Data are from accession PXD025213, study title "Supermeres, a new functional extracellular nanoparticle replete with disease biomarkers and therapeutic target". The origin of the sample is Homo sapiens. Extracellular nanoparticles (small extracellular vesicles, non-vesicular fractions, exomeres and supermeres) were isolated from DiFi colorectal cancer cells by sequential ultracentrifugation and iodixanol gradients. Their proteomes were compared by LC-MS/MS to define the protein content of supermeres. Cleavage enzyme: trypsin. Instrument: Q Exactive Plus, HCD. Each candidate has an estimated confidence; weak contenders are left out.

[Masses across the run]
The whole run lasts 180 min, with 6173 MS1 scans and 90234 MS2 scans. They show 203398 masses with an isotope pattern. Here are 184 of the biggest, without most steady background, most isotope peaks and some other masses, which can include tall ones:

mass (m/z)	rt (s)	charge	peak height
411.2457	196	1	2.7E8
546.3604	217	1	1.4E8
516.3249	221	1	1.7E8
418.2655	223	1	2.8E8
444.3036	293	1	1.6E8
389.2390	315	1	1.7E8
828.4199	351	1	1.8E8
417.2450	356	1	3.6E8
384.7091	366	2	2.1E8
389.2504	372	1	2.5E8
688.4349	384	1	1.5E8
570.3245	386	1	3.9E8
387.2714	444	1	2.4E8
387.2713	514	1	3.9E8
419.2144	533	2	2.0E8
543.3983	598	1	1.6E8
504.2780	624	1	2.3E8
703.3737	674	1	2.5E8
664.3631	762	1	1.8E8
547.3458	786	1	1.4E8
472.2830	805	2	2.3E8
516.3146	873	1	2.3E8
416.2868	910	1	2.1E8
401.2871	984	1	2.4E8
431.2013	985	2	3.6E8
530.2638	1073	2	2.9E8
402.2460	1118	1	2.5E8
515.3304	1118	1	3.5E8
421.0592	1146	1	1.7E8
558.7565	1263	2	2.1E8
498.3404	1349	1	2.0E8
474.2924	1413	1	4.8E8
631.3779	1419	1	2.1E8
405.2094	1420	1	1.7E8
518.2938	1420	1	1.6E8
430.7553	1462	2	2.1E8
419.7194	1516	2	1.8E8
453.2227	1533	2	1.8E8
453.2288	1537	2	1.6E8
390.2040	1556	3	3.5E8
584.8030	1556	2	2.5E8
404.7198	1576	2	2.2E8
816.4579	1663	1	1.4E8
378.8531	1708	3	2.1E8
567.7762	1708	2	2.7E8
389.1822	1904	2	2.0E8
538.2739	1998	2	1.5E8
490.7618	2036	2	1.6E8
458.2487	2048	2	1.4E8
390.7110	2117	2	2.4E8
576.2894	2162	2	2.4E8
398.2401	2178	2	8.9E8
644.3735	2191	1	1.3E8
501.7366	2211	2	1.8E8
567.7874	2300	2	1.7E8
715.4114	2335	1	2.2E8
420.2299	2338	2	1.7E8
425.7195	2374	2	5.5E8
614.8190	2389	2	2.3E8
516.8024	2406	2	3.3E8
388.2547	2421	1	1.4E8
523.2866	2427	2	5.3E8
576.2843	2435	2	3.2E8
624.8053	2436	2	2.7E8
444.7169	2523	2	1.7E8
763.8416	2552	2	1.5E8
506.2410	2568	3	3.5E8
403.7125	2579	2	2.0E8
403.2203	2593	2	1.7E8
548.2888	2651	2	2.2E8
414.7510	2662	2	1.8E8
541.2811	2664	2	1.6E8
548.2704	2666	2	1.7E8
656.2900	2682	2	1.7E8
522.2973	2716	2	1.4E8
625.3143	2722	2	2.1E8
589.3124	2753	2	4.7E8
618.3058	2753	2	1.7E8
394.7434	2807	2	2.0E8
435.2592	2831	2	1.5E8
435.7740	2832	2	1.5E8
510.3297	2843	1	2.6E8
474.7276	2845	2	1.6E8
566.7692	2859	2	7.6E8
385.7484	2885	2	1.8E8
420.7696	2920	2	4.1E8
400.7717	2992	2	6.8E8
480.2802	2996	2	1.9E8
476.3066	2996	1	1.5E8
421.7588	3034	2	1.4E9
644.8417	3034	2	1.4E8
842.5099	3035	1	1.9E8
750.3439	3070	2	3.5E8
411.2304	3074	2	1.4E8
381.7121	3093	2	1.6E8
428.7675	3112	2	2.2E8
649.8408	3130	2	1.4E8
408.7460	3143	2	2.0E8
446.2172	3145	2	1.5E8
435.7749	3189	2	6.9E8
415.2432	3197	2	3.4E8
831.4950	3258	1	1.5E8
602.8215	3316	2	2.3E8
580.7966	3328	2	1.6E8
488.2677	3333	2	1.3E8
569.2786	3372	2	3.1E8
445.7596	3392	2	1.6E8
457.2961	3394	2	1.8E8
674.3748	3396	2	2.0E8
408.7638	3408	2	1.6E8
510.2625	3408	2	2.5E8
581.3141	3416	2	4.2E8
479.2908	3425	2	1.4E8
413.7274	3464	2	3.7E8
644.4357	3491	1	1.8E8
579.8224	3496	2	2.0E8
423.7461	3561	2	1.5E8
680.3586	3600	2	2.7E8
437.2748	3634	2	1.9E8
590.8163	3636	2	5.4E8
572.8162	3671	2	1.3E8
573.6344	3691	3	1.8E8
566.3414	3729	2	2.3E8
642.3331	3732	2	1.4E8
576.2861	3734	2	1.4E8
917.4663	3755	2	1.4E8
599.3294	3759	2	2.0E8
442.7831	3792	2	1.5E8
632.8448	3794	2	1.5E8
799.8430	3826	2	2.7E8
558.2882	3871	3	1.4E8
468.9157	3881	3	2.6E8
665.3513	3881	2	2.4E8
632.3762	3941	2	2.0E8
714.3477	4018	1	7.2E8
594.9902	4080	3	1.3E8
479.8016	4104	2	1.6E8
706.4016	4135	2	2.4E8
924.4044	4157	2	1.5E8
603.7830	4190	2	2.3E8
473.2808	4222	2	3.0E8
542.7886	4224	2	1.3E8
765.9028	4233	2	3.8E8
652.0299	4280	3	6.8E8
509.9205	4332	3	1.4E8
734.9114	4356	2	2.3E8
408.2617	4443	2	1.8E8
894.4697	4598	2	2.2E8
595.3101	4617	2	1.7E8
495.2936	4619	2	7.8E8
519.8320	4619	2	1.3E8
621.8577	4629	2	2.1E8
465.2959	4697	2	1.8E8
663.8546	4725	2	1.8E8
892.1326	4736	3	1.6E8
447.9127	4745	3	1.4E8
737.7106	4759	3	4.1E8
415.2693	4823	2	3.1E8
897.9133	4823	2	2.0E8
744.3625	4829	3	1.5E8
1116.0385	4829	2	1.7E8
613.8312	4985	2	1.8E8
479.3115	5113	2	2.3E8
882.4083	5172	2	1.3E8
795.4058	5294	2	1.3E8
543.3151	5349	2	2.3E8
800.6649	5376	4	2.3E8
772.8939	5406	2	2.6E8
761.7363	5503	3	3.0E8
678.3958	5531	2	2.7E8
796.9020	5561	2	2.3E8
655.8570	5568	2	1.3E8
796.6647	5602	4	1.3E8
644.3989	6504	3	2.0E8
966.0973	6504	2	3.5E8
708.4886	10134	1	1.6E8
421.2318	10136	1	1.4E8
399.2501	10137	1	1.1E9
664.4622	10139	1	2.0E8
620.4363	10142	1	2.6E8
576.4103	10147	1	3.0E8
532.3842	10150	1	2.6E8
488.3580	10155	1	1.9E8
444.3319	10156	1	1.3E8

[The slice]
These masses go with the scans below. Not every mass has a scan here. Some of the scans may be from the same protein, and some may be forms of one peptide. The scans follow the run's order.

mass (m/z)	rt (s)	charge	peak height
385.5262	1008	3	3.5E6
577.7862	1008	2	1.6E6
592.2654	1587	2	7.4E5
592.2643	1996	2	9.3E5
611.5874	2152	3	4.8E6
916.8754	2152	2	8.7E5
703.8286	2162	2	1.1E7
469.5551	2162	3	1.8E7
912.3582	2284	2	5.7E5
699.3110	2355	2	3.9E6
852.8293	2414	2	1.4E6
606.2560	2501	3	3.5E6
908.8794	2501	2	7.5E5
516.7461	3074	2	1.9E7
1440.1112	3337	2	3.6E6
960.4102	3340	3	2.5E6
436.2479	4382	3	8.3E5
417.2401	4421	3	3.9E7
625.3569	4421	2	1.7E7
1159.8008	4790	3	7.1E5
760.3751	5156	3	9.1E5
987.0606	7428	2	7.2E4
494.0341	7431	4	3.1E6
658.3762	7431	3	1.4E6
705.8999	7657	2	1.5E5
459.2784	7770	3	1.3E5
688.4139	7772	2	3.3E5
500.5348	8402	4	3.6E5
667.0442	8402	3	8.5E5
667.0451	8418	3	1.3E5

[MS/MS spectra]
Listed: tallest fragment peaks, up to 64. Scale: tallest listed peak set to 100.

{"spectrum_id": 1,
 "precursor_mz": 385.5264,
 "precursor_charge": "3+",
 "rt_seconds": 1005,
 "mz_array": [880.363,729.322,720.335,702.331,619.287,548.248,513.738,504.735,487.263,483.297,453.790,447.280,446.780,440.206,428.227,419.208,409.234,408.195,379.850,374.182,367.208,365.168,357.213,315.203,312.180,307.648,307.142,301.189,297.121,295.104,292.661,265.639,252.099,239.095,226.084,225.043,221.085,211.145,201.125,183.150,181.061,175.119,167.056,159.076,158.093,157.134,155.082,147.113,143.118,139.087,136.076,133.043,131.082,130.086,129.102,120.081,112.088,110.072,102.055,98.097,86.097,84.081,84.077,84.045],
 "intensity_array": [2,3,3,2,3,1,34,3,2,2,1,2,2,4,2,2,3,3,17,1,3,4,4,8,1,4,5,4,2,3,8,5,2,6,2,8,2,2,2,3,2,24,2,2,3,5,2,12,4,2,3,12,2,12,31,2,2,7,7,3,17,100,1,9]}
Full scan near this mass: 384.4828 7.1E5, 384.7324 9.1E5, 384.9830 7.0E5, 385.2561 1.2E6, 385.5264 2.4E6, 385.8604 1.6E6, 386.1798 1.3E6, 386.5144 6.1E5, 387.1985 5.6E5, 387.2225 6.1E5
Peptide matches:
1) KFRDEATC[+57.0215]K (98%)
Source protein: Epidermal growth factor receptor (EGFR, P00533)
Ion assignments: imm(E-18) = 84.045, imm(K-17) = 84.081, imm(E) = 102.055, imm(R-17) = 112.088, imm(F) = 120.081, y1-18 = 129.102, y1-17 = 130.086, imm(C(cam)) = 133.043, y1 = 147.113, b4-17^2 = 265.639, y2 = 307.142, parent-17^3 = 379.850, y3 = 408.195, internal FRD = 419.208, y7^2 = 440.206, b8^2 = 504.735, y8^2 = 513.738, internal FRDE = 548.248

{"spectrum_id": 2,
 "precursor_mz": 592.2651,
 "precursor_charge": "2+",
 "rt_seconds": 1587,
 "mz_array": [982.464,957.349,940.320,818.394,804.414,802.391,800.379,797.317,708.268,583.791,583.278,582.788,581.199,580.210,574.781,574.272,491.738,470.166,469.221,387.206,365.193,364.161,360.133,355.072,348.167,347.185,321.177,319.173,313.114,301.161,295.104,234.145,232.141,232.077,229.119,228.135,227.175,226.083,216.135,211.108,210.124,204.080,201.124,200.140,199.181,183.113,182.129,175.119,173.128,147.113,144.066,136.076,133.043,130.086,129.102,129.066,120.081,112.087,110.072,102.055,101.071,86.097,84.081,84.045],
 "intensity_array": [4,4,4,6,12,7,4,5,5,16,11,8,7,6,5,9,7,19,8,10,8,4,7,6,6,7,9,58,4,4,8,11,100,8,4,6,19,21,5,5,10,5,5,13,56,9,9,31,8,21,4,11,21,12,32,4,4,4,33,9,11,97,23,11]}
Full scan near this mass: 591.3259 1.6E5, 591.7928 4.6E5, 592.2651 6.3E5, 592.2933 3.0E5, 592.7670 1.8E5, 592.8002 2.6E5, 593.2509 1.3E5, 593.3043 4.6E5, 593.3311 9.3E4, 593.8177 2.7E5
Peptide matches:
1) IIC[+57.0215]AQQC[+47.9847]SGR (90%)
Source protein: Epidermal growth factor receptor (EGFR, P00533)
Ion assignments: imm(Q-17) = 84.045, imm(L/I) = 86.097, imm(Q) = 101.071, imm(R-17) = 112.087, imm(C(cam)) = 133.043, y1 = 175.119, a2 = 199.181, internal C[+57.0215]A-28 = 204.080, b2 = 227.175, internal C[+57.0215]A = 232.077, y2 = 232.141, y3-18 = 301.161, y3 = 319.173, internal C[+57.0215]AQ = 360.133, b3 = 387.206, y4 = 470.166, y5-18 = 580.210, y5-17 = 581.199, y6-18 = 708.268, y7 = 797.317, y8-17 = 940.320, y8 = 957.349

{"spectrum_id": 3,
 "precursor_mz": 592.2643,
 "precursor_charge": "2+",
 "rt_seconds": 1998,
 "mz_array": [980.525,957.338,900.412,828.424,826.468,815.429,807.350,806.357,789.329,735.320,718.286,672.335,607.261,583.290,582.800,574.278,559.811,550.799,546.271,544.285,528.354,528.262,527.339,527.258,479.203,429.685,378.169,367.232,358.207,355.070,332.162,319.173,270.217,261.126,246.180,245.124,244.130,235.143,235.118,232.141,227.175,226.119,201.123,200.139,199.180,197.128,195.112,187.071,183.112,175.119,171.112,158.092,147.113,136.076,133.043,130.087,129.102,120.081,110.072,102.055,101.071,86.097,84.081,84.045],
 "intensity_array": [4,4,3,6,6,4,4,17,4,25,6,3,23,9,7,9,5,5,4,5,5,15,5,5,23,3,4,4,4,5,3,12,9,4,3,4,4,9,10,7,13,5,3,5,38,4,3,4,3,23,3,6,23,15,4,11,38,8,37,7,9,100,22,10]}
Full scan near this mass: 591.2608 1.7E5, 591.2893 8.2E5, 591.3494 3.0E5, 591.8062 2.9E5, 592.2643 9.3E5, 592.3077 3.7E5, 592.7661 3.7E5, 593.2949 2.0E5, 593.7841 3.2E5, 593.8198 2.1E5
The same precursor as scan 2, but 7 min later. A modification may sit on another residue here, which would move the fragments between the two sites. Shared peaks include that scan's b2, y1, y2 and y3.
Peptide matches:
1) IIC[+47.9847]AQQC[+57.0215]SGR (90%)
Source protein: Epidermal growth factor receptor (EGFR, P00533)
Ion assignments: imm(Q-17) = 84.045, imm(L/I) = 86.097, imm(Q) = 101.071, imm(C(cam)) = 133.043, y1-17 = 158.092, y1 = 175.119, a2 = 199.180, b2 = 227.175, y2 = 232.141, y3 = 319.173, b3 = 378.169, y4 = 479.203, y5 = 607.261, y6-17 = 718.286, y6 = 735.320, y7-17 = 789.329, y7 = 806.357

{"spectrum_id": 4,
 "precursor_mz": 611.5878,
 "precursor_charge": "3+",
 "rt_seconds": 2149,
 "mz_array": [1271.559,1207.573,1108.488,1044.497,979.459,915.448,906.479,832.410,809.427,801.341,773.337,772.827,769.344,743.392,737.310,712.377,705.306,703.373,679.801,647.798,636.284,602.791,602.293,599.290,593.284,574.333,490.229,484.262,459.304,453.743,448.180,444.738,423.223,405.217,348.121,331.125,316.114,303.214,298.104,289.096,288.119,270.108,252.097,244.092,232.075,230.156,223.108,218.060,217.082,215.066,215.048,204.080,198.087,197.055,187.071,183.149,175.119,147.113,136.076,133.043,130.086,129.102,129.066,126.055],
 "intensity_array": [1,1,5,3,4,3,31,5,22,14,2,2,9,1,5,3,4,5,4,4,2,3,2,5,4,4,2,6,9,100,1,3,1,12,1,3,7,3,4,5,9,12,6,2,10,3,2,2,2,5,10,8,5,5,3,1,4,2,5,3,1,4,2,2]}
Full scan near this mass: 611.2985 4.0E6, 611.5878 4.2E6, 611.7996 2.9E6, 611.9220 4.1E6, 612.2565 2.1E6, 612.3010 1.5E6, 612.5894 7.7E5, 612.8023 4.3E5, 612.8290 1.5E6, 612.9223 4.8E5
Peptide matches:
1) AC[+57.0215]GADSYEM[+15.9949]EEDGVRK (99%)
Source protein: Epidermal growth factor receptor (EGFR, P00533)
Ion assignments: y1-18 = 129.102, y1-17 = 130.086, imm(C(cam)) = 133.043, imm(Y) = 136.076, y1 = 147.113, a2 = 204.080, y4^2 = 230.156, b2 = 232.075, internal GAD = 244.092, b3 = 289.096, y2 = 303.214, internal GADS = 331.125, y4 = 459.304, y8^2 = 490.229, y5 = 574.333, y10^2 = 636.284, y11-64^2 = 647.798, y11^2 = 679.801, y6 = 703.373, y12^2 = 737.310, y14-64^2 = 769.344, y13^2 = 772.827, y14^2 = 801.341, y7 = 832.410, y8-64 = 915.448, y8 = 979.459, y9-64 = 1044.497, y9 = 1108.488, y10 = 1271.559

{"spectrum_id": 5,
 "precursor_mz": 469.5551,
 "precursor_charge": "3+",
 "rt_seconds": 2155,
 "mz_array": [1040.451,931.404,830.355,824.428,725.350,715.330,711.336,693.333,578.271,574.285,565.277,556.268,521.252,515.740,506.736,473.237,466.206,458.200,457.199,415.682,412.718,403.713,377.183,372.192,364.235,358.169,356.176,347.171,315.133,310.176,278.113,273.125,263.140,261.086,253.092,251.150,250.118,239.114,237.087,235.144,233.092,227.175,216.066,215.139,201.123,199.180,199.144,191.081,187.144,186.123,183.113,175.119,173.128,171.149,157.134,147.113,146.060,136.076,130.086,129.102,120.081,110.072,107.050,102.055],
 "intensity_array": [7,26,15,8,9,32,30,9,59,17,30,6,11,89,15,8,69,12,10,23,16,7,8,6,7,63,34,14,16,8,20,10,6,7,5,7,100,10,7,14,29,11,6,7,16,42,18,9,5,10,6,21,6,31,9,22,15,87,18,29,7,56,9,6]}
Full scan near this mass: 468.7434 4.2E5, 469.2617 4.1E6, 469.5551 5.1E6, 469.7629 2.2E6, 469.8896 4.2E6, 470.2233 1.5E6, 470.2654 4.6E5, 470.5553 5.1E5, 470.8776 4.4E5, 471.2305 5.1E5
Peptide matches:
1) NYVVTDHGSC[+57.0215]VR (99%)
Source protein: Epidermal growth factor receptor (EGFR, P00533)
Ion assignments: imm(H) = 110.072, imm(Y) = 136.076, internal VV-28 = 171.149, internal VT-28 = 173.128, y1 = 175.119, internal VT-18 = 183.113, internal VV = 199.144, internal VT = 201.123, internal YV-28 = 235.144, a2 = 250.118, internal DH = 253.092, b2-17 = 261.086, internal YV = 263.140, b2 = 278.113, y6^2 = 358.169, b3 = 377.183, y7^2 = 415.682, y8-18^2 = 457.199, y8^2 = 466.206, y9-18^2 = 506.736, y9^2 = 515.740, y4 = 521.252, y10-18^2 = 556.268, y10^2 = 565.277, y5 = 578.271, y6 = 715.330, y7 = 830.355, y8 = 931.404
Another precursor seems to contribute: ILHTYYK [z=2] - y1 = 147.113, b2 = 227.175, y2 = 310.176, b3 = 364.235, y3 = 473.237, y4 = 574.285, y6 = 824.428

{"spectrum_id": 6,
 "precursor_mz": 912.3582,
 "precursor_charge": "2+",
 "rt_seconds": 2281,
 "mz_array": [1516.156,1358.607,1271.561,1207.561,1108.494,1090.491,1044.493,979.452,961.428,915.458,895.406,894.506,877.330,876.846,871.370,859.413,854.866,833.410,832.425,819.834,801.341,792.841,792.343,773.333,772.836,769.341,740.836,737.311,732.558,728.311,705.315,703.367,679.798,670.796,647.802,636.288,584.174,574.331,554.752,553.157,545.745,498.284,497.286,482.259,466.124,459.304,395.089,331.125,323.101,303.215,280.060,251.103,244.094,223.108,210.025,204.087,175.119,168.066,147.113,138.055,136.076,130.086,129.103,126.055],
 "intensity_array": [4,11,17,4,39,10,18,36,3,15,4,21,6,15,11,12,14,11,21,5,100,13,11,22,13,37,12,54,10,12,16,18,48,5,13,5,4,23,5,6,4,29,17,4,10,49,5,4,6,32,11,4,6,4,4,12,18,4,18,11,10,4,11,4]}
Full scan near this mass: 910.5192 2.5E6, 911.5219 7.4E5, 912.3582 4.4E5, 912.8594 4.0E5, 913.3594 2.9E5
Relative to scan 4, this peptide measures about 9.04 Da lighter. The peaks in common include scan 4's y8, y9, y10, y10^2, y11^2, y12^2, y13^2 and y14^2. Moved by the same mass: scan 4's b3 to 280.060.
Peptide matches:
1) AC[+47.9847]GADSYEM[+15.9949]EEDGVRK (90%)
Source protein: Epidermal growth factor receptor (EGFR, P00533)
Ion assignments: y1-18 = 129.103, y1-17 = 130.086, imm(Y) = 136.076, y1 = 147.113, internal SY-28 = 223.108, internal GAD = 244.094, internal SY = 251.103, b3 = 280.060, y2 = 303.215, internal GADS = 331.125, internal C[+47.9847]GAD = 395.089, y4 = 459.304, b5 = 466.124, y9-18^2 = 545.745, b6 = 553.157, y9^2 = 554.752, y5 = 574.331, y10^2 = 636.288, y11-64^2 = 647.802, y11-18^2 = 670.796, y11^2 = 679.798, y12-64^2 = 705.315, y12-18^2 = 728.311, y12^2 = 737.311, y13-64^2 = 740.836, y14-64^2 = 769.341, y13^2 = 772.836, y13^2 M+1 = 773.333, y14-18^2 = 792.343, y14-18^2 M+1 = 792.841, y14^2 = 801.341, y7 = 832.425, y15^2 = 876.846, y8-64 = 915.458, y8 = 979.452, y9-64 = 1044.493, y9-18 = 1090.491, y9 = 1108.494, y10-64 = 1207.561, y10 = 1271.561

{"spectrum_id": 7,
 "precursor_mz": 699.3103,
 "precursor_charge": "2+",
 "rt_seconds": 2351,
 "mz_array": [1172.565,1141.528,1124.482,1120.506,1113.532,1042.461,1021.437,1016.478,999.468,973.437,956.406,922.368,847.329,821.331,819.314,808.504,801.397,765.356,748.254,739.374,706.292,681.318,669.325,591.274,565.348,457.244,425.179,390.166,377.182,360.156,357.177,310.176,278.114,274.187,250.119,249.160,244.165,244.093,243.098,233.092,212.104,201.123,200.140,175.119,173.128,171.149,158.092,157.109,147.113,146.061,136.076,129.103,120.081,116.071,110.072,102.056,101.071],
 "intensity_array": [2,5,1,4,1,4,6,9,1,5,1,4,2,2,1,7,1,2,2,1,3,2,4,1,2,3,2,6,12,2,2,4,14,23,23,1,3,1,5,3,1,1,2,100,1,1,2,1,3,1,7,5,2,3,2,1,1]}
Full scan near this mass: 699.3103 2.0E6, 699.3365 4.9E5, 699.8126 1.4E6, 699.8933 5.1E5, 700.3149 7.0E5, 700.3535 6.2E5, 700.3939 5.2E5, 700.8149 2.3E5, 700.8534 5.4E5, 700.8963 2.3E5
Compared with scan 5, this peptide measures about 9.04 Da lighter. The peaks in common include scan 5's b2, b3 and y1. Shifted by that mass: that scan's y6 to 706.292, y8 to 922.368.
Peptide matches:
1) NYVVTDHGSC[+47.9847]VR (90%)
Source protein: Epidermal growth factor receptor (EGFR, P00533)
Ion assignments: imm(H) = 110.072, imm(Y) = 136.076, y1-18 = 157.109, y1-17 = 158.092, internal VT-28 = 173.128, y1 = 175.119, internal VT = 201.123, a2 = 250.119, y2 = 274.187, b2 = 278.114, b3-17 = 360.156, b3 = 377.182, y3 = 425.179, y6 = 706.292, y8 = 922.368, b9-17 = 956.406, b9 = 973.437, y9 = 1021.437, y10 = 1120.506

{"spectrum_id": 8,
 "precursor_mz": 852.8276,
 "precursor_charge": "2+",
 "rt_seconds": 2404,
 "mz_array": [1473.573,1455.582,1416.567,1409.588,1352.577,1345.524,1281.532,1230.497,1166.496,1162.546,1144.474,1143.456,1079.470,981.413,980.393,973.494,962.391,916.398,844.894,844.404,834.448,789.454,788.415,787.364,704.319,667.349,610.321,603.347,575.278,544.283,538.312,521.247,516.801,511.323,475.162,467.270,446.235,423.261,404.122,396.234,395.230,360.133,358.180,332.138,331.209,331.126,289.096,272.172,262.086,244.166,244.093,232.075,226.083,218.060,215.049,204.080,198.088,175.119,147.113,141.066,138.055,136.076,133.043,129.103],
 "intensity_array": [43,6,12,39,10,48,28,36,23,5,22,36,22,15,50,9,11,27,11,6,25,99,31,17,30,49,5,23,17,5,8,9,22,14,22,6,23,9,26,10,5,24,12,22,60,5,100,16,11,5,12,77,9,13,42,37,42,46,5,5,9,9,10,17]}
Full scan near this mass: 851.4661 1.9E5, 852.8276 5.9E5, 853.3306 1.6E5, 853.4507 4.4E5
Compared with scan 4, the neutral mass is about 128.10 Da lighter. The peaks in common include that scan's b2 and b3. Shifted by that mass: scan 4's y2 to 175.119 (y1 here), y4 to 331.209 (y3 here), y5 to 446.235 (y4 here), y6 to 575.278 (y5 here), y7 to 704.319 (y6 here).
Peptide matches:
1) AC[+57.0215]GADSYEM[+15.9949]EEDGVR (99%)
Source protein: Epidermal growth factor receptor (EGFR, P00533)
Ion assignments: imm(C(cam)) = 133.043, imm(Y) = 136.076, y1 = 175.119, a2 = 204.080, internal C[+57.0215]G = 218.060, b2 = 232.075, internal GAD = 244.093, b3 = 289.096, internal GADS = 331.126, y3 = 331.209, a4 = 332.138, b4 = 360.133, internal C[+57.0215]GAD = 404.122, y4 = 446.235, b5 = 475.162, y5 = 575.278, y6 = 704.319, y8-64 = 916.398, y8-18 = 962.391, y8 = 980.393, y9-64 = 1079.470, y9 = 1143.456, y10-64 = 1166.496, y10 = 1230.497, y11 = 1345.524, y13-64 = 1409.588, y12 = 1416.567, y13-18 = 1455.582, y13 = 1473.573

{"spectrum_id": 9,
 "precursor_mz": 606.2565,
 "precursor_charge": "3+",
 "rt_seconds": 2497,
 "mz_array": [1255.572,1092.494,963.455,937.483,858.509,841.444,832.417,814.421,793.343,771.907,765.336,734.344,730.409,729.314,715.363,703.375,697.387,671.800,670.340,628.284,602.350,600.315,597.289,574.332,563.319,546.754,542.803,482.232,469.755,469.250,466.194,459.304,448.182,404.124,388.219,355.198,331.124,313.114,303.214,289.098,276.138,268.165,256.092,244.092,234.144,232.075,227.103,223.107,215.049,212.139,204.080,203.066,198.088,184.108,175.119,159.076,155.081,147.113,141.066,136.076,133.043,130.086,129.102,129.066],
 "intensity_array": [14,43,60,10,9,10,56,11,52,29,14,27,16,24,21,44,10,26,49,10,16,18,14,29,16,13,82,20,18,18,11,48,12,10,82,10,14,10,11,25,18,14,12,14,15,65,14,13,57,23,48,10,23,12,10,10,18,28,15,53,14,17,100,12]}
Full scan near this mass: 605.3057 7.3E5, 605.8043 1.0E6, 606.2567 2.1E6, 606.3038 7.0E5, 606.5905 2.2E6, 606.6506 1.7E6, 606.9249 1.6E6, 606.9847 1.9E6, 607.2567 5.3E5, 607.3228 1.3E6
Compared with scan 4, the neutral mass is about 15.99 Da lighter. Recurring here: scan 4's b2, b3, y1, y2, y4, y5, y6 and y7. Shifted by that mass, divided by the ion's charge: scan 4's y8 to 963.455, y8^2 to 482.232, y9 to 1092.494, y10 to 1255.572, y10^2 to 628.284.
Peptide matches:
1) AC[+57.0215]GADSYEMEEDGVRK (99%)
Source protein: Epidermal growth factor receptor (EGFR, P00533)
Ion assignments: internal GA = 129.066, y1-18 = 129.102, y1-17 = 130.086, imm(C(cam)) = 133.043, imm(Y) = 136.076, y1 = 147.113, internal DS = 203.066, a2 = 204.080, b2 = 232.075, internal GAD = 244.092, b3 = 289.098, y2 = 303.214, internal GADS = 331.124, internal C[+57.0215]GAD = 404.124, y4 = 459.304, y8^2 = 482.232, y9^2 = 546.754, y5 = 574.332, y10^2 = 628.284, y11^2 = 671.800, y6 = 703.375, y12^2 = 729.314, y14^2 = 793.343, y7 = 832.417, y8 = 963.455, y9 = 1092.494, y10 = 1255.572

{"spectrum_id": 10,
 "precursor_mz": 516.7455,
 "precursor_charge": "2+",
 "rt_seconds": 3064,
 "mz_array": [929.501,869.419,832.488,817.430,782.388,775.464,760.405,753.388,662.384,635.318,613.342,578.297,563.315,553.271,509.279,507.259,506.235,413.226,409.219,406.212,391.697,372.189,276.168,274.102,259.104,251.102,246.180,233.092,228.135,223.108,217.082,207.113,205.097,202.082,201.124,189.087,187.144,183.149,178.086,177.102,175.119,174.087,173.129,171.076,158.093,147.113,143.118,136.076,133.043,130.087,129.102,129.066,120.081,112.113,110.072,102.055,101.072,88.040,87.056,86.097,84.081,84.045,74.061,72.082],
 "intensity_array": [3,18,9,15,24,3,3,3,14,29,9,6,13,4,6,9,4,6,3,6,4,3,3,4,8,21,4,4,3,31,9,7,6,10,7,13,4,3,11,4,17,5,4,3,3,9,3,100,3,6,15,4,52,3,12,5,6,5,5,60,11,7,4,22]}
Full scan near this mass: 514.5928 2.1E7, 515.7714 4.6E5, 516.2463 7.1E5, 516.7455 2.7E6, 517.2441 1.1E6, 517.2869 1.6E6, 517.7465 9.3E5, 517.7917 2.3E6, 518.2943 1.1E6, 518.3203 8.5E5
Peptide matches:
1) YSFGATC[+57.0215]VK (99%)
Source protein: Epidermal growth factor receptor (EGFR, P00533)
Ion assignments: imm(V) = 72.082, imm(T) = 74.061, imm(K-17) = 84.081, internal GA-28 = 101.072, imm(F) = 120.081, internal GA = 129.066, y1-18 = 129.102, y1-17 = 130.087, imm(C(cam)) = 133.043, imm(Y) = 136.076, y1 = 147.113, internal FG-28 = 177.102, internal FG = 205.097, a2 = 223.108, b2-18 = 233.092, y2 = 246.180, b2 = 251.102, y7^2 = 391.697, y3 = 406.212, y4 = 507.259, y5 = 578.297, y6 = 635.318, y7 = 782.388, y8 = 869.419
Another precursor seems to contribute: NSGLVSITSR [z=2] - y1 = 175.119, b2 = 202.082, b3 = 259.104, b4 = 372.189, y5 = 563.315, y6 = 662.384, y7 = 775.464, y8 = 832.488

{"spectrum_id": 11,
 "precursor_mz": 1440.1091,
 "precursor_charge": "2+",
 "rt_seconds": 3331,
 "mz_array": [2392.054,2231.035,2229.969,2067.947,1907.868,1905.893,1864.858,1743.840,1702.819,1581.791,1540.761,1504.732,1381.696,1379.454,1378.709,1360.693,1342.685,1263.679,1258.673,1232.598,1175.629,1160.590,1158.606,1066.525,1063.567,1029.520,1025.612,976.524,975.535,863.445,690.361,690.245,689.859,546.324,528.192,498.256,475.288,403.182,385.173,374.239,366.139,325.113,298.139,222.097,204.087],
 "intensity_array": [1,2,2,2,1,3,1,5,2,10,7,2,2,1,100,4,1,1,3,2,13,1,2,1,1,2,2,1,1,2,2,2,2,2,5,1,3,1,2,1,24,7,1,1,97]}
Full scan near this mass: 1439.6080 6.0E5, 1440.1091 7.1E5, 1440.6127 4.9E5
Peptide matches:
1) DSLSIN[+1702.5813]ATNIK selected as M+1 (90%)
Source protein: Epidermal growth factor receptor (EGFR, P00533)
Ion assignments: HexNAc = 204.087, b3-18 = 298.139, HexHexNAc = 366.139, y3 = 374.239, b4-18 = 385.173, b4 = 403.182, y4 = 475.288, b5-18 = 498.256, Hex2HexNAc = 528.192, y5 = 546.324, Y1^2 = 689.859, Y1^2 M+1 = 690.361, b10 = 1029.520, Y0 = 1175.629, Y1 = 1378.709, Y2 = 1581.791, Y3 = 1743.840, Y4 = 1905.893, Y5 = 2067.947

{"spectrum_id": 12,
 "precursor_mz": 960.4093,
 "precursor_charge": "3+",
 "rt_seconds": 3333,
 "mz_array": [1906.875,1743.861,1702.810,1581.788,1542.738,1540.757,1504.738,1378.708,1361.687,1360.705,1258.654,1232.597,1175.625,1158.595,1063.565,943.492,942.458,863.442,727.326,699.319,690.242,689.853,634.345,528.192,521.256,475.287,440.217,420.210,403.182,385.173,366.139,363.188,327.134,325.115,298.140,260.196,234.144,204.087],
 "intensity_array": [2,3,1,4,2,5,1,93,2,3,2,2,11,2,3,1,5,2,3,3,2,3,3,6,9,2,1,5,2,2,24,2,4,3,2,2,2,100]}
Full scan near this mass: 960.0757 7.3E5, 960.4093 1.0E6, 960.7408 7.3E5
Peptide matches:
1) DSLSIN[+1702.5813]ATNIK selected as M+1 (90%)
Source protein: Epidermal growth factor receptor (EGFR, P00533)
Ion assignments: HexNAc = 204.087, y2 = 260.196, b3-18 = 298.140, HexHexNAc = 366.139, b4-18 = 385.173, b4 = 403.182, y4 = 475.287, Hex2HexNAc = 528.192, Y1^2 = 689.853, Y0 = 1175.625, Y1 = 1378.708, Y2 = 1581.788, Y3 = 1743.861

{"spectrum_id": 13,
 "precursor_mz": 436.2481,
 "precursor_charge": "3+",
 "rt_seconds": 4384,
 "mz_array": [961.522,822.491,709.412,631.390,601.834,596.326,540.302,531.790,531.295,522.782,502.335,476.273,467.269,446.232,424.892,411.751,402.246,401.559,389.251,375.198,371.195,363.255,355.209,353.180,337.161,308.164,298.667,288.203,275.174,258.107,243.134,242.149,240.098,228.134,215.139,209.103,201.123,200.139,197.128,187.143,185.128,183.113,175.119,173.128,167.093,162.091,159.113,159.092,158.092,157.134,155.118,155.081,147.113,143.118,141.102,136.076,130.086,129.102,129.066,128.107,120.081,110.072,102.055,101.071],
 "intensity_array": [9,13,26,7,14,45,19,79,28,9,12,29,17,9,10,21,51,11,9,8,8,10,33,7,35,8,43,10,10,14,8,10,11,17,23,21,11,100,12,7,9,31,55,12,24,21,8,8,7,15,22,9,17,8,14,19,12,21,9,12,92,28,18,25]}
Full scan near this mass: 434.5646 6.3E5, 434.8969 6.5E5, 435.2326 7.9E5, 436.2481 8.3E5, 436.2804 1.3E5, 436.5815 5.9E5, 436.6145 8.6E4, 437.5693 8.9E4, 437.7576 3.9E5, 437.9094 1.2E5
Peptide matches:
1) NLQEILH[+57.0215]GAVR (75%)
Source protein: Epidermal growth factor receptor (EGFR, P00533), if the peptide is right
Ion assignments: imm(Q) = 101.071, imm(E) = 102.055, imm(H) = 110.072, internal GA = 129.066, y1-17 = 158.092, y1 = 175.119, a2 = 200.139, internal EI-28 = 215.139, b2 = 228.134, internal QE-18 = 240.098, internal LQ = 242.149, internal EI = 243.134, internal QE = 258.107, y5^2 = 298.667, internal LQE-18 = 353.180, y6^2 = 355.209, internal LQE = 371.195, y4 = 402.246, y7^2 = 411.751, y8-18^2 = 467.269, y8^2 = 476.273, y9-18^2 = 531.295, y9-17^2 = 531.790, y9^2 = 540.302, y5 = 596.326, y6 = 709.412, y7 = 822.491

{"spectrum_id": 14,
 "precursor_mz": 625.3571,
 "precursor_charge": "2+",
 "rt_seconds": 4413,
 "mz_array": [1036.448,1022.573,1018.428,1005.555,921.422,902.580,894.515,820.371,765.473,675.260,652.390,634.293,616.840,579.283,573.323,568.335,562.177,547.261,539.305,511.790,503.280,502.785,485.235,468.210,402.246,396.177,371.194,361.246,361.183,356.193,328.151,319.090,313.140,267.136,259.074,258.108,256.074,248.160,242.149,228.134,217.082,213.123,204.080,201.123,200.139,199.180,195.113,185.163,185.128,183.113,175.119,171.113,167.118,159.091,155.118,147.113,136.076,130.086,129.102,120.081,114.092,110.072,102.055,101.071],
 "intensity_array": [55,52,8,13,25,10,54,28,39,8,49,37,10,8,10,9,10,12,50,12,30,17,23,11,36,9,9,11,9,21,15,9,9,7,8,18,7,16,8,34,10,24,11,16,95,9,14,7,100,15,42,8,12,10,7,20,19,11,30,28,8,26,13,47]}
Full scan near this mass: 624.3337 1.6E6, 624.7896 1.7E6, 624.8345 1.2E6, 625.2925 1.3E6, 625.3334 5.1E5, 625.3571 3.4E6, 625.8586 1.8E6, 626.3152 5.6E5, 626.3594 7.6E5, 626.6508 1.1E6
Peptide matches:
1) NLQEILHGAVR (99%)
Source protein: Epidermal growth factor receptor (EGFR, P00533)
Ion assignments: imm(Q) = 101.071, imm(E) = 102.055, imm(H) = 110.072, internal AV = 171.113, y1 = 175.119, a2 = 200.139, b2 = 228.134, internal LQ = 242.149, internal QE = 258.108, b3 = 356.193, internal LQE = 371.194, y4 = 402.246, b4-17 = 468.210, b4 = 485.235, y9-18^2 = 502.785, y9-17^2 = 503.280, y9^2 = 511.790, y5 = 539.305, y10^2 = 568.335, parent-17^2 = 616.840, y6 = 652.390, y7 = 765.473, y8 = 894.515, y9-17 = 1005.555, y9 = 1022.573

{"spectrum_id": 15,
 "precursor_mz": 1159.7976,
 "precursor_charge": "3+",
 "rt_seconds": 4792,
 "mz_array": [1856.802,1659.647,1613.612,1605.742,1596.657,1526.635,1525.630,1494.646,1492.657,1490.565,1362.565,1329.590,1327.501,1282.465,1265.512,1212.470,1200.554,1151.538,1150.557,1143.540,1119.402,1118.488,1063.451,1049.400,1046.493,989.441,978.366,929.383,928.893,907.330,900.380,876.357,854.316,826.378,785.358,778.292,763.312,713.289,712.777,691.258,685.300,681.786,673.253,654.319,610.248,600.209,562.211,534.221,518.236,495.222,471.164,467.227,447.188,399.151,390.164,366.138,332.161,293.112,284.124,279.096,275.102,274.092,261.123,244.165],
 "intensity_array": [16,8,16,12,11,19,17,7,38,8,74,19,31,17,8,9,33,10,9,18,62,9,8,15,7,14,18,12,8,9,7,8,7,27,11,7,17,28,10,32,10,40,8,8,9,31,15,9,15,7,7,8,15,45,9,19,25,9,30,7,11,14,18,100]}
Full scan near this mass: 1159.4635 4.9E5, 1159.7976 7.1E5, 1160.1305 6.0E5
Peptide matches:
1) [+27.9949]-SYPADDYESEAAYDP[+15.9949]YAYPSDYDMHTGDPK (35%)
Source protein: Eukaryotic translation initiation factor 3 subunit L (EIF3L, Q9Y262), if the peptide is right
Ion assignments: y2 = 244.165, b2 = 279.096, internal PAD = 284.124, internal YPA = 332.161, internal PADD = 399.151, b4 = 447.188, internal YAYP = 495.222, a5 = 534.221, b5 = 562.211, y6 = 654.319, y12^2 = 681.786, internal PADDYE = 691.258, y13^2 = 763.312, y7 = 785.358, y8 = 900.380, y9 = 1063.451, y11 = 1265.512, b12 = 1327.501, y12 = 1362.565, b13 = 1490.565, y13 = 1525.630, y13 M+1 = 1526.635, y14 = 1596.657

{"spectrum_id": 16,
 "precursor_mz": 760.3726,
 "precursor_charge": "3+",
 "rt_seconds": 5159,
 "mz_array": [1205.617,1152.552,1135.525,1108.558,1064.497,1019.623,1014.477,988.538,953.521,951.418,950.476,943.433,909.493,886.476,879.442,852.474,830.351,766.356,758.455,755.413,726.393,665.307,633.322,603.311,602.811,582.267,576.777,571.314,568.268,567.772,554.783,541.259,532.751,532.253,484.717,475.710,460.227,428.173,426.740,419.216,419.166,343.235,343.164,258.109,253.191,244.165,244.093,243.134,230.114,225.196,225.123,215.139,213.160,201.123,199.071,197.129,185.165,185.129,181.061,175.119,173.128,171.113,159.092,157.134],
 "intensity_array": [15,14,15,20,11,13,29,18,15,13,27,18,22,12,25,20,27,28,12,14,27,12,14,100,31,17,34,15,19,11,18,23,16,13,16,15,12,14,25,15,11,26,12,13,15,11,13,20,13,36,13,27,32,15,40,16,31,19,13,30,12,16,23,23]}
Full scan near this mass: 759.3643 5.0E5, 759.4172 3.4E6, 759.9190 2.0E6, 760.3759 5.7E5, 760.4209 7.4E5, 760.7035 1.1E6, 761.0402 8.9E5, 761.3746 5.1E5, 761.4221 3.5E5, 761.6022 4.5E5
Peptide matches:
1) QNEQM[+15.9949]HALLAIALTM[+31.9898]YPMR (25%)
2) QNEQM[+15.9949]HALLAIALTMYPM[+31.9898]R (10%)
The doubt is over which residue is modified.
Source protein: Eukaryotic translation initiation factor 3 subunit L (EIF3L, Q9Y262), if the peptide is right
Ion assignments for the first candidate: y1 = 175.119, b7-18^2 = 419.166, b7^2 = 428.173, b8-18^2 = 475.710, b8^2 = 484.717, b9-18^2 = 532.253, b9-17^2 = 532.751, b9^2 = 541.259, b10-18^2 = 567.772, b10-17^2 = 568.268, b10^2 = 576.777, b11^2 = 633.322, y6 = 830.351, y7 = 943.433, y8 = 1014.477, b9-17 = 1064.497, b10-17 = 1135.525, b10 = 1152.552

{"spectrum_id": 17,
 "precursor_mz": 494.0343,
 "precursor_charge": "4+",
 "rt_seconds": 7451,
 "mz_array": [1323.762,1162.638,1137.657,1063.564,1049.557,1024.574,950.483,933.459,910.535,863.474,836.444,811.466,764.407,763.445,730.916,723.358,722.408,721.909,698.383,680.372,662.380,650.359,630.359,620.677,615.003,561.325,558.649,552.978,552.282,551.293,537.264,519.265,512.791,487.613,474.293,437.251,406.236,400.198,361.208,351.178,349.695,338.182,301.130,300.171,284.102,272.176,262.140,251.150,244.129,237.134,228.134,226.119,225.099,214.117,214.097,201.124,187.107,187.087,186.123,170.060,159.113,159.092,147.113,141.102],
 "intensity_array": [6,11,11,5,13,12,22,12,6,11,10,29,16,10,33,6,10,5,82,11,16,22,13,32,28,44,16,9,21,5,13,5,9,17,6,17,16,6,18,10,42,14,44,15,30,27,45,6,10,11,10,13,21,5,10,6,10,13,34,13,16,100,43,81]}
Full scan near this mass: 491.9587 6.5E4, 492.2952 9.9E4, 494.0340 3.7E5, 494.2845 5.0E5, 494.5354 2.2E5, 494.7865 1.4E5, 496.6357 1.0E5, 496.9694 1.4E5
Peptide matches:
1) IWNVHSVLNVLHSLVDK (99%)
Source protein: Eukaryotic translation initiation factor 3 subunit L (EIF3L, Q9Y262)
Ion assignments: y1 = 147.113, imm(W) = 159.092, internal SV-28 = 159.113, internal NV-28 = 186.123, internal SV = 187.107, internal SL = 201.124, internal NV = 214.117, internal HS = 225.099, internal LN = 228.134, internal VH = 237.134, y2-18 = 244.129, internal LH = 251.150, y2 = 262.140, a2 = 272.176, b2 = 300.171, internal WN = 301.130, internal LHS = 338.182, y6^2 = 349.695, internal NVH = 351.178, y3 = 361.208, internal WNV = 400.198, y7^2 = 406.236, internal HSVL = 437.251, y4 = 474.293, y13^3 = 487.613, y9^2 = 512.791, y15^3 = 558.649, y5 = 561.325, y16^3 = 620.677, y12^2 = 662.380, y6-18 = 680.372, y6 = 698.383, y13-18^2 = 721.909, y13-17^2 = 722.408, y13^2 = 730.916, y7 = 811.466, b7 = 836.444, y8 = 910.535, y9 = 1024.574, b9 = 1063.564, y10 = 1137.657, b10 = 1162.638, y12 = 1323.762

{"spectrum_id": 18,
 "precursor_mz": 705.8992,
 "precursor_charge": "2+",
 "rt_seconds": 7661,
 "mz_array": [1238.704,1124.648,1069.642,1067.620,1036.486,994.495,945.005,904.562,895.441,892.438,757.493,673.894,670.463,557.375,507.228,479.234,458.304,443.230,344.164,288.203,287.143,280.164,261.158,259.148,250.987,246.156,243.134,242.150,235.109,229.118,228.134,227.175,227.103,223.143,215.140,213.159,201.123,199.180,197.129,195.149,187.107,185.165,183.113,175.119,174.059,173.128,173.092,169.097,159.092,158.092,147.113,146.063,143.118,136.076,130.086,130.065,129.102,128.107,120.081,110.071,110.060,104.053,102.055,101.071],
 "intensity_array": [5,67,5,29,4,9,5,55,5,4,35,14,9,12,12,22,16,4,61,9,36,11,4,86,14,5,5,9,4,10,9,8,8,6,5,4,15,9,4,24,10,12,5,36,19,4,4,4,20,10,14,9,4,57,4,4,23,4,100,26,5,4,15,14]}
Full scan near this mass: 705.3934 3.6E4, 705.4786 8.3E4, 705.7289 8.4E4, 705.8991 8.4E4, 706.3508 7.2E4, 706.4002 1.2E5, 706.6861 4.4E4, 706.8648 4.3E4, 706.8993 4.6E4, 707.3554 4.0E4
Peptide matches:
1) [+26.0157]-M[+15.9949]LGYFSLVGLLR (90%)
Source protein: Eukaryotic translation initiation factor 3 subunit L (EIF3L, Q9Y262)
Ion assignments: imm(M) = 104.053, imm(F) = 120.081, imm(Y) = 136.076, a1 = 146.063, y1-17 = 158.092, internal SL-28 = 173.128, b1 = 174.059, y1 = 175.119, internal SL-18 = 183.113, internal LV-28 = 185.165, internal LL-28 = 199.180, internal SL = 201.123, internal LV = 213.159, b2-64 = 223.143, internal LL = 227.175, internal FS = 235.109, a2 = 259.148, b3-64 = 280.164, b2 = 287.143, y2 = 288.203, b3 = 344.164, b4-64 = 443.230, y4 = 458.304, a4 = 479.234, b4 = 507.228, y5 = 557.375, y6 = 670.463, parent-64^2 = 673.894, y7 = 757.493, y8 = 904.562, y9 = 1067.620, y10 = 1124.648

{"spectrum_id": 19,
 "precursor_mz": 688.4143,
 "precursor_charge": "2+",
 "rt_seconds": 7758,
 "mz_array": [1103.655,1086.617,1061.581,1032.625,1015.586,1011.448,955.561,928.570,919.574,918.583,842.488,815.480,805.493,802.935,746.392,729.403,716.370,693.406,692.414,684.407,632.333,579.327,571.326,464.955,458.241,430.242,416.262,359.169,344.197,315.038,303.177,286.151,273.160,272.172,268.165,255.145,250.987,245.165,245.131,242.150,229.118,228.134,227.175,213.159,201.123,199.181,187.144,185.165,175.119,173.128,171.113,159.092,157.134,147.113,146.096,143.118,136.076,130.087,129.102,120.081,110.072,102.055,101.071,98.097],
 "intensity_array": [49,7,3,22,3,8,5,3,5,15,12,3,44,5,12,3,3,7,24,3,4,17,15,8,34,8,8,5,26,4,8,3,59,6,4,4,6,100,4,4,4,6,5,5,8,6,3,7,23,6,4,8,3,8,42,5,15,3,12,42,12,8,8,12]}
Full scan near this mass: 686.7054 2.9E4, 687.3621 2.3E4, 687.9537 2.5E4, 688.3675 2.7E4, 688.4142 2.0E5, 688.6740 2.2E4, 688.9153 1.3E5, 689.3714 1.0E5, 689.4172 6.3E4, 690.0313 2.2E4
Peptide matches:
1) [+26.0157]-VFANILLYIQR (85%)
Source protein: Eukaryotic translation initiation factor 3 subunit L (EIF3L, Q9Y262)
Ion assignments: a1 = 98.097, imm(Q) = 101.071, imm(F) = 120.081, imm(Y) = 136.076, y1 = 175.119, internal IL-28 = 199.181, internal IL = 227.175, internal NI = 228.134, internal IQ = 242.150, a2 = 245.165, b2 = 273.160, y2-17 = 286.151, y2 = 303.177, b3 = 344.197, y3 = 416.262, a4 = 430.242, b4 = 458.241, b5 = 571.326, y4 = 579.327, b6 = 684.407, y5 = 692.414, y6 = 805.493, y7 = 918.583, y8-17 = 1015.586, y8 = 1032.625, y9 = 1103.655

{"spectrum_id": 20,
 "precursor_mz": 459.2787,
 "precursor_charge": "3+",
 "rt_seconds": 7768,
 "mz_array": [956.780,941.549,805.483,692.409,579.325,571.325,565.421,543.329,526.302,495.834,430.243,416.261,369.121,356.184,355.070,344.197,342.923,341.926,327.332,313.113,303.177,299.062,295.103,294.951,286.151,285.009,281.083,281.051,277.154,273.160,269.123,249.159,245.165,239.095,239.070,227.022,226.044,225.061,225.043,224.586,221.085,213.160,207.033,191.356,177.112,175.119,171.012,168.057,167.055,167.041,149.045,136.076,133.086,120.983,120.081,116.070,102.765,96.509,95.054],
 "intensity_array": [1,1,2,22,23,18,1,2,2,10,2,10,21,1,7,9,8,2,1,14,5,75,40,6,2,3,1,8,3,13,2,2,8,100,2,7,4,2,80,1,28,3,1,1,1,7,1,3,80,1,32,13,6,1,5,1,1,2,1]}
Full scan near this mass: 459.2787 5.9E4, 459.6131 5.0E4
Same neutral mass as scan 19, in a different charge state and at about the same time. Recurring here: scan 19's b2, b3, b5, y1, y2, y3, y4 and y5.
Peptide matches:
1) [+26.0157]-VFANILLYIQR (85%)
Source protein: Eukaryotic translation initiation factor 3 subunit L (EIF3L, Q9Y262)
Ion assignments: imm(F) = 120.081, imm(Y) = 136.076, y1 = 175.119, a2 = 245.165, b2 = 273.160, y2-17 = 286.151, y2 = 303.177, b3 = 344.197, y3 = 416.261, a5 = 543.329, b5 = 571.325, y4 = 579.325, y5 = 692.409

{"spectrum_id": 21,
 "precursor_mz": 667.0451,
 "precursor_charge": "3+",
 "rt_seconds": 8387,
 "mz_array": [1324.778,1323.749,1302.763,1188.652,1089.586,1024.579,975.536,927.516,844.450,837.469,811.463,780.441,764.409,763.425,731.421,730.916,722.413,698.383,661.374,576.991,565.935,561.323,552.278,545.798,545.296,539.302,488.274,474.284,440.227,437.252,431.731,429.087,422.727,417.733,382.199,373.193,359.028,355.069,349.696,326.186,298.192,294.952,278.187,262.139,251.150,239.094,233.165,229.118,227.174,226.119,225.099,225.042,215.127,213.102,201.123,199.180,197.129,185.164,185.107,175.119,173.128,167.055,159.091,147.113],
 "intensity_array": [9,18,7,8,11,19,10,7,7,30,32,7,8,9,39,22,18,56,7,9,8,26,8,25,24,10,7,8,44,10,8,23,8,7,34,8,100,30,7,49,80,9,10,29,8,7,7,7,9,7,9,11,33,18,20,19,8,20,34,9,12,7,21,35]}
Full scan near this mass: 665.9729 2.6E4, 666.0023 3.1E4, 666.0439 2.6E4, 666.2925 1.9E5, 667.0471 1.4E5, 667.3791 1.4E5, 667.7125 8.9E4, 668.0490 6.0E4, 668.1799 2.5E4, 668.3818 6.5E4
Relative to scan 17, the neutral mass is about 26.01 Da heavier. The peaks in common include that scan's y2, y5, y6, y6^2, y7, y9, y12 and y13^2. Shifted by that mass: that scan's b9 to 1089.586, b10 to 1188.652.
Peptide matches:
1) [+26.0157]-IWNVHSVLNVLHSLVDK (80%)
Source protein: Eukaryotic translation initiation factor 3 subunit L (EIF3L, Q9Y262), if the peptide is right
Ion assignments: y1 = 147.113, imm(W) = 159.091, internal SL-28 = 173.128, internal SL = 201.123, internal HS = 225.099, internal LH = 251.150, y2 = 262.139, a2 = 298.192, b2 = 326.186, y6^2 = 349.696, b6-18^2 = 373.193, b6^2 = 382.199, b7-18^2 = 422.727, b7^2 = 431.731, internal HSVL = 437.252, b3 = 440.227, b8^2 = 488.274, b4 = 539.302, b9^2 = 545.296, b9^2 M+1 = 545.798, y5 = 561.323, parent-17^3 = 661.374, y6 = 698.383, y13^2 = 730.916, y13^2 M+1 = 731.421, b13^2 = 763.425, y14^2 = 780.441, y7 = 811.463, y15^2 = 837.469, b7-18 = 844.450, b8 = 975.536, y9 = 1024.579, b9 = 1089.586, b10 = 1188.652, y12 = 1323.749

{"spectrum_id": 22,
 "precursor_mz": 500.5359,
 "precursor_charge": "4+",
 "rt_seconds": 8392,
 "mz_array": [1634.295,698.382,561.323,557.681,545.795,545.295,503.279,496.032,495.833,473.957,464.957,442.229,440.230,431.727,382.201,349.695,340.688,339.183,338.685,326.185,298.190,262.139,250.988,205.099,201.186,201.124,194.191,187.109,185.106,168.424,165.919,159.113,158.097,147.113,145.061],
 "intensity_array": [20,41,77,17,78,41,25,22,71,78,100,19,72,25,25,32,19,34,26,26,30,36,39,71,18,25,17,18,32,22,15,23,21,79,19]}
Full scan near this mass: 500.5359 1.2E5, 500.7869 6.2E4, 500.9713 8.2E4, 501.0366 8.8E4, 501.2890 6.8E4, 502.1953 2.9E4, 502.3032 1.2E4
Relative to scan 17, this peptide measures about 26.01 Da heavier. Recurring here: that scan's y1, y2, y5, y6 and y6^2. Moved by the same mass: scan 17's b2 to 326.185.
Peptide matches:
1) [+26.0157]-IWNVHSVLNVLHSLVDK (90%)
Source protein: Eukaryotic translation initiation factor 3 subunit L (EIF3L, Q9Y262)
Ion assignments: y1 = 147.113, internal SV-28 = 159.113, internal SV = 187.109, internal SL = 201.124, y2 = 262.139, a2 = 298.190, b2 = 326.185, b5^2 = 338.685, y6-18^2 = 340.688, y6^2 = 349.695, b6^2 = 382.201, b7^2 = 431.727, b3 = 440.230, parent-18^4 = 496.032, b9^2 = 545.295, y5 = 561.323, y6 = 698.382

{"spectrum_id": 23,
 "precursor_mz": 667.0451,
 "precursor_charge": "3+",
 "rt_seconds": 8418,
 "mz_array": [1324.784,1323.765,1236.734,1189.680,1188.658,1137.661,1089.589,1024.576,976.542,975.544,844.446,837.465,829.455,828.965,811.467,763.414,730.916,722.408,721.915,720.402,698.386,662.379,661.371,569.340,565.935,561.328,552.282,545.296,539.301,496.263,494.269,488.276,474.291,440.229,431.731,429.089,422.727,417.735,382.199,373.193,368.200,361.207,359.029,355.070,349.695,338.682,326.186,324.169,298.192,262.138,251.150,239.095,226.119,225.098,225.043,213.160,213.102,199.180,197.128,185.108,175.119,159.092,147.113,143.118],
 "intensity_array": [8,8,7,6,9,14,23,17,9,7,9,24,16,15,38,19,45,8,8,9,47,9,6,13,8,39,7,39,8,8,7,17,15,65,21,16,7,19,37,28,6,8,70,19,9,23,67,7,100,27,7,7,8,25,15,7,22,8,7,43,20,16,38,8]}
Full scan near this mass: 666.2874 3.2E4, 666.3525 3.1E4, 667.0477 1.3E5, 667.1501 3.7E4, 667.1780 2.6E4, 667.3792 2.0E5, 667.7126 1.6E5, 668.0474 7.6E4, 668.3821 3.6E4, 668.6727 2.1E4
Same neutral mass as scan 22, in a different charge state and at about the same time. Recurring here: scan 22's b6^2, b7^2, b9^2, y1, y2, y5, y6 and y6^2.
Peptide matches:
1) [+26.0157]-IWNVHSVLNVLHSLVDK (80%)
Source protein: Eukaryotic translation initiation factor 3 subunit L (EIF3L, Q9Y262), if the peptide is right
Ion assignments: y1 = 147.113, imm(W) = 159.092, internal VL = 213.160, internal HS = 225.098, internal LH = 251.150, y2 = 262.138, a2 = 298.192, internal VHS = 324.169, b2 = 326.186, b5^2 = 338.682, y6^2 = 349.695, y3 = 361.207, b6-18^2 = 373.193, b6^2 = 382.199, b7-18^2 = 422.727, b7^2 = 431.731, b3 = 440.229, y4 = 474.291, b8^2 = 488.276, b4 = 539.301, b9^2 = 545.296, y5 = 561.328, y10^2 = 569.340, parent-17^3 = 661.371, y12^2 = 662.379, y6 = 698.386, y13-18^2 = 721.915, y13-17^2 = 722.408, y13^2 = 730.916, b13^2 = 763.414, y7 = 811.467, y15-17^2 = 828.965, y15^2 = 837.465, b7-18 = 844.446, b8 = 975.544, b8 M+1 = 976.542, y9 = 1024.576, b9 = 1089.589, y10 = 1137.661, b10 = 1188.658, y11 = 1236.734, y12 = 1323.765

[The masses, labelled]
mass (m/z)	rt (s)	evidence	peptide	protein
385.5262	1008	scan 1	KFRDEATC[+57.0215]K	EGFR
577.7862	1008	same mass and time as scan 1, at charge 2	KFRDEATC[+57.0215]K	EGFR
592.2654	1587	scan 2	IIC[+57.0215]AQQC[+47.9847]SGR	EGFR
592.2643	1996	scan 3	IIC[+47.9847]AQQC[+57.0215]SGR	EGFR
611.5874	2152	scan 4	AC[+57.0215]GADSYEM[+15.9949]EEDGVRK	EGFR
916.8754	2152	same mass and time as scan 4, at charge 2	AC[+57.0215]GADSYEM[+15.9949]EEDGVRK	EGFR
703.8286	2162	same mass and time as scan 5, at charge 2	NYVVTDHGSC[+57.0215]VR	EGFR
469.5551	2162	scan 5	NYVVTDHGSC[+57.0215]VR	EGFR
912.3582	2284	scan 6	AC[+47.9847]GADSYEM[+15.9949]EEDGVRK	EGFR
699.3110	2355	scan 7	NYVVTDHGSC[+47.9847]VR	EGFR
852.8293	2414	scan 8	AC[+57.0215]GADSYEM[+15.9949]EEDGVR	EGFR
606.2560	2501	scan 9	AC[+57.0215]GADSYEMEEDGVRK	EGFR
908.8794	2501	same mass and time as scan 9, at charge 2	AC[+57.0215]GADSYEMEEDGVRK	EGFR
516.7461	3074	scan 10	YSFGATC[+57.0215]VK	EGFR
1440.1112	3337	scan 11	DSLSIN[+1702.5813]ATNIK selected as M+1	EGFR
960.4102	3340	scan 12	DSLSIN[+1702.5813]ATNIK selected as M+1	EGFR
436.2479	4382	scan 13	NLQEILH[+57.0215]GAVR (uncertain)	EGFR, if the peptide is right
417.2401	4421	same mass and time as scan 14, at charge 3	NLQEILHGAVR	EGFR
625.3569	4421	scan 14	NLQEILHGAVR	EGFR
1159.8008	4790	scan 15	[+27.9949]-SYPADDYESEAAYDP[+15.9949]YAYPSDYDMHTGDPK (only a guess)	EIF3L, if the peptide is right
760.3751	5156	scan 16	QNEQM[+15.9949]HALLAIALTM[+31.9898]YPMR (only a guess)	EIF3L, if the peptide is right
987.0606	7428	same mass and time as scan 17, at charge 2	IWNVHSVLNVLHSLVDK	EIF3L
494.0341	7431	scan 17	IWNVHSVLNVLHSLVDK	EIF3L
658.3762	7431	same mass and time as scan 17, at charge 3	IWNVHSVLNVLHSLVDK	EIF3L
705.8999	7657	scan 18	[+26.0157]-M[+15.9949]LGYFSLVGLLR	EIF3L
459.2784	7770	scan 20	[+26.0157]-VFANILLYIQR	EIF3L
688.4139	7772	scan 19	[+26.0157]-VFANILLYIQR	EIF3L
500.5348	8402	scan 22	[+26.0157]-IWNVHSVLNVLHSLVDK	EIF3L
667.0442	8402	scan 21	[+26.0157]-IWNVHSVLNVLHSLVDK (uncertain)	EIF3L, if the peptide is right
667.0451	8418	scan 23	[+26.0157]-IWNVHSVLNVLHSLVDK (uncertain)	EIF3L, if the peptide is right

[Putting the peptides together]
- Scans 1, 2, 3, 4, 5, 6, 7, 8, 9, 10, 11, 12 and 14: 8 peptides of Epidermal growth factor receptor (EGFR, P00533). These scans cover residues 139-149, 213-222, 253-261, 285-293, 298-325 and 347-357 of its 1210 residues. Scan 13 may belong here too.
- Scans 17, 18, 19, 20 and 22: 3 peptides of Eukaryotic translation initiation factor 3 subunit L (EIF3L, Q9Y262). These scans cover residues 221-237, 268-279 and 335-345 of its 564 residues. Scans 15, 16, 21 and 23 may belong here too.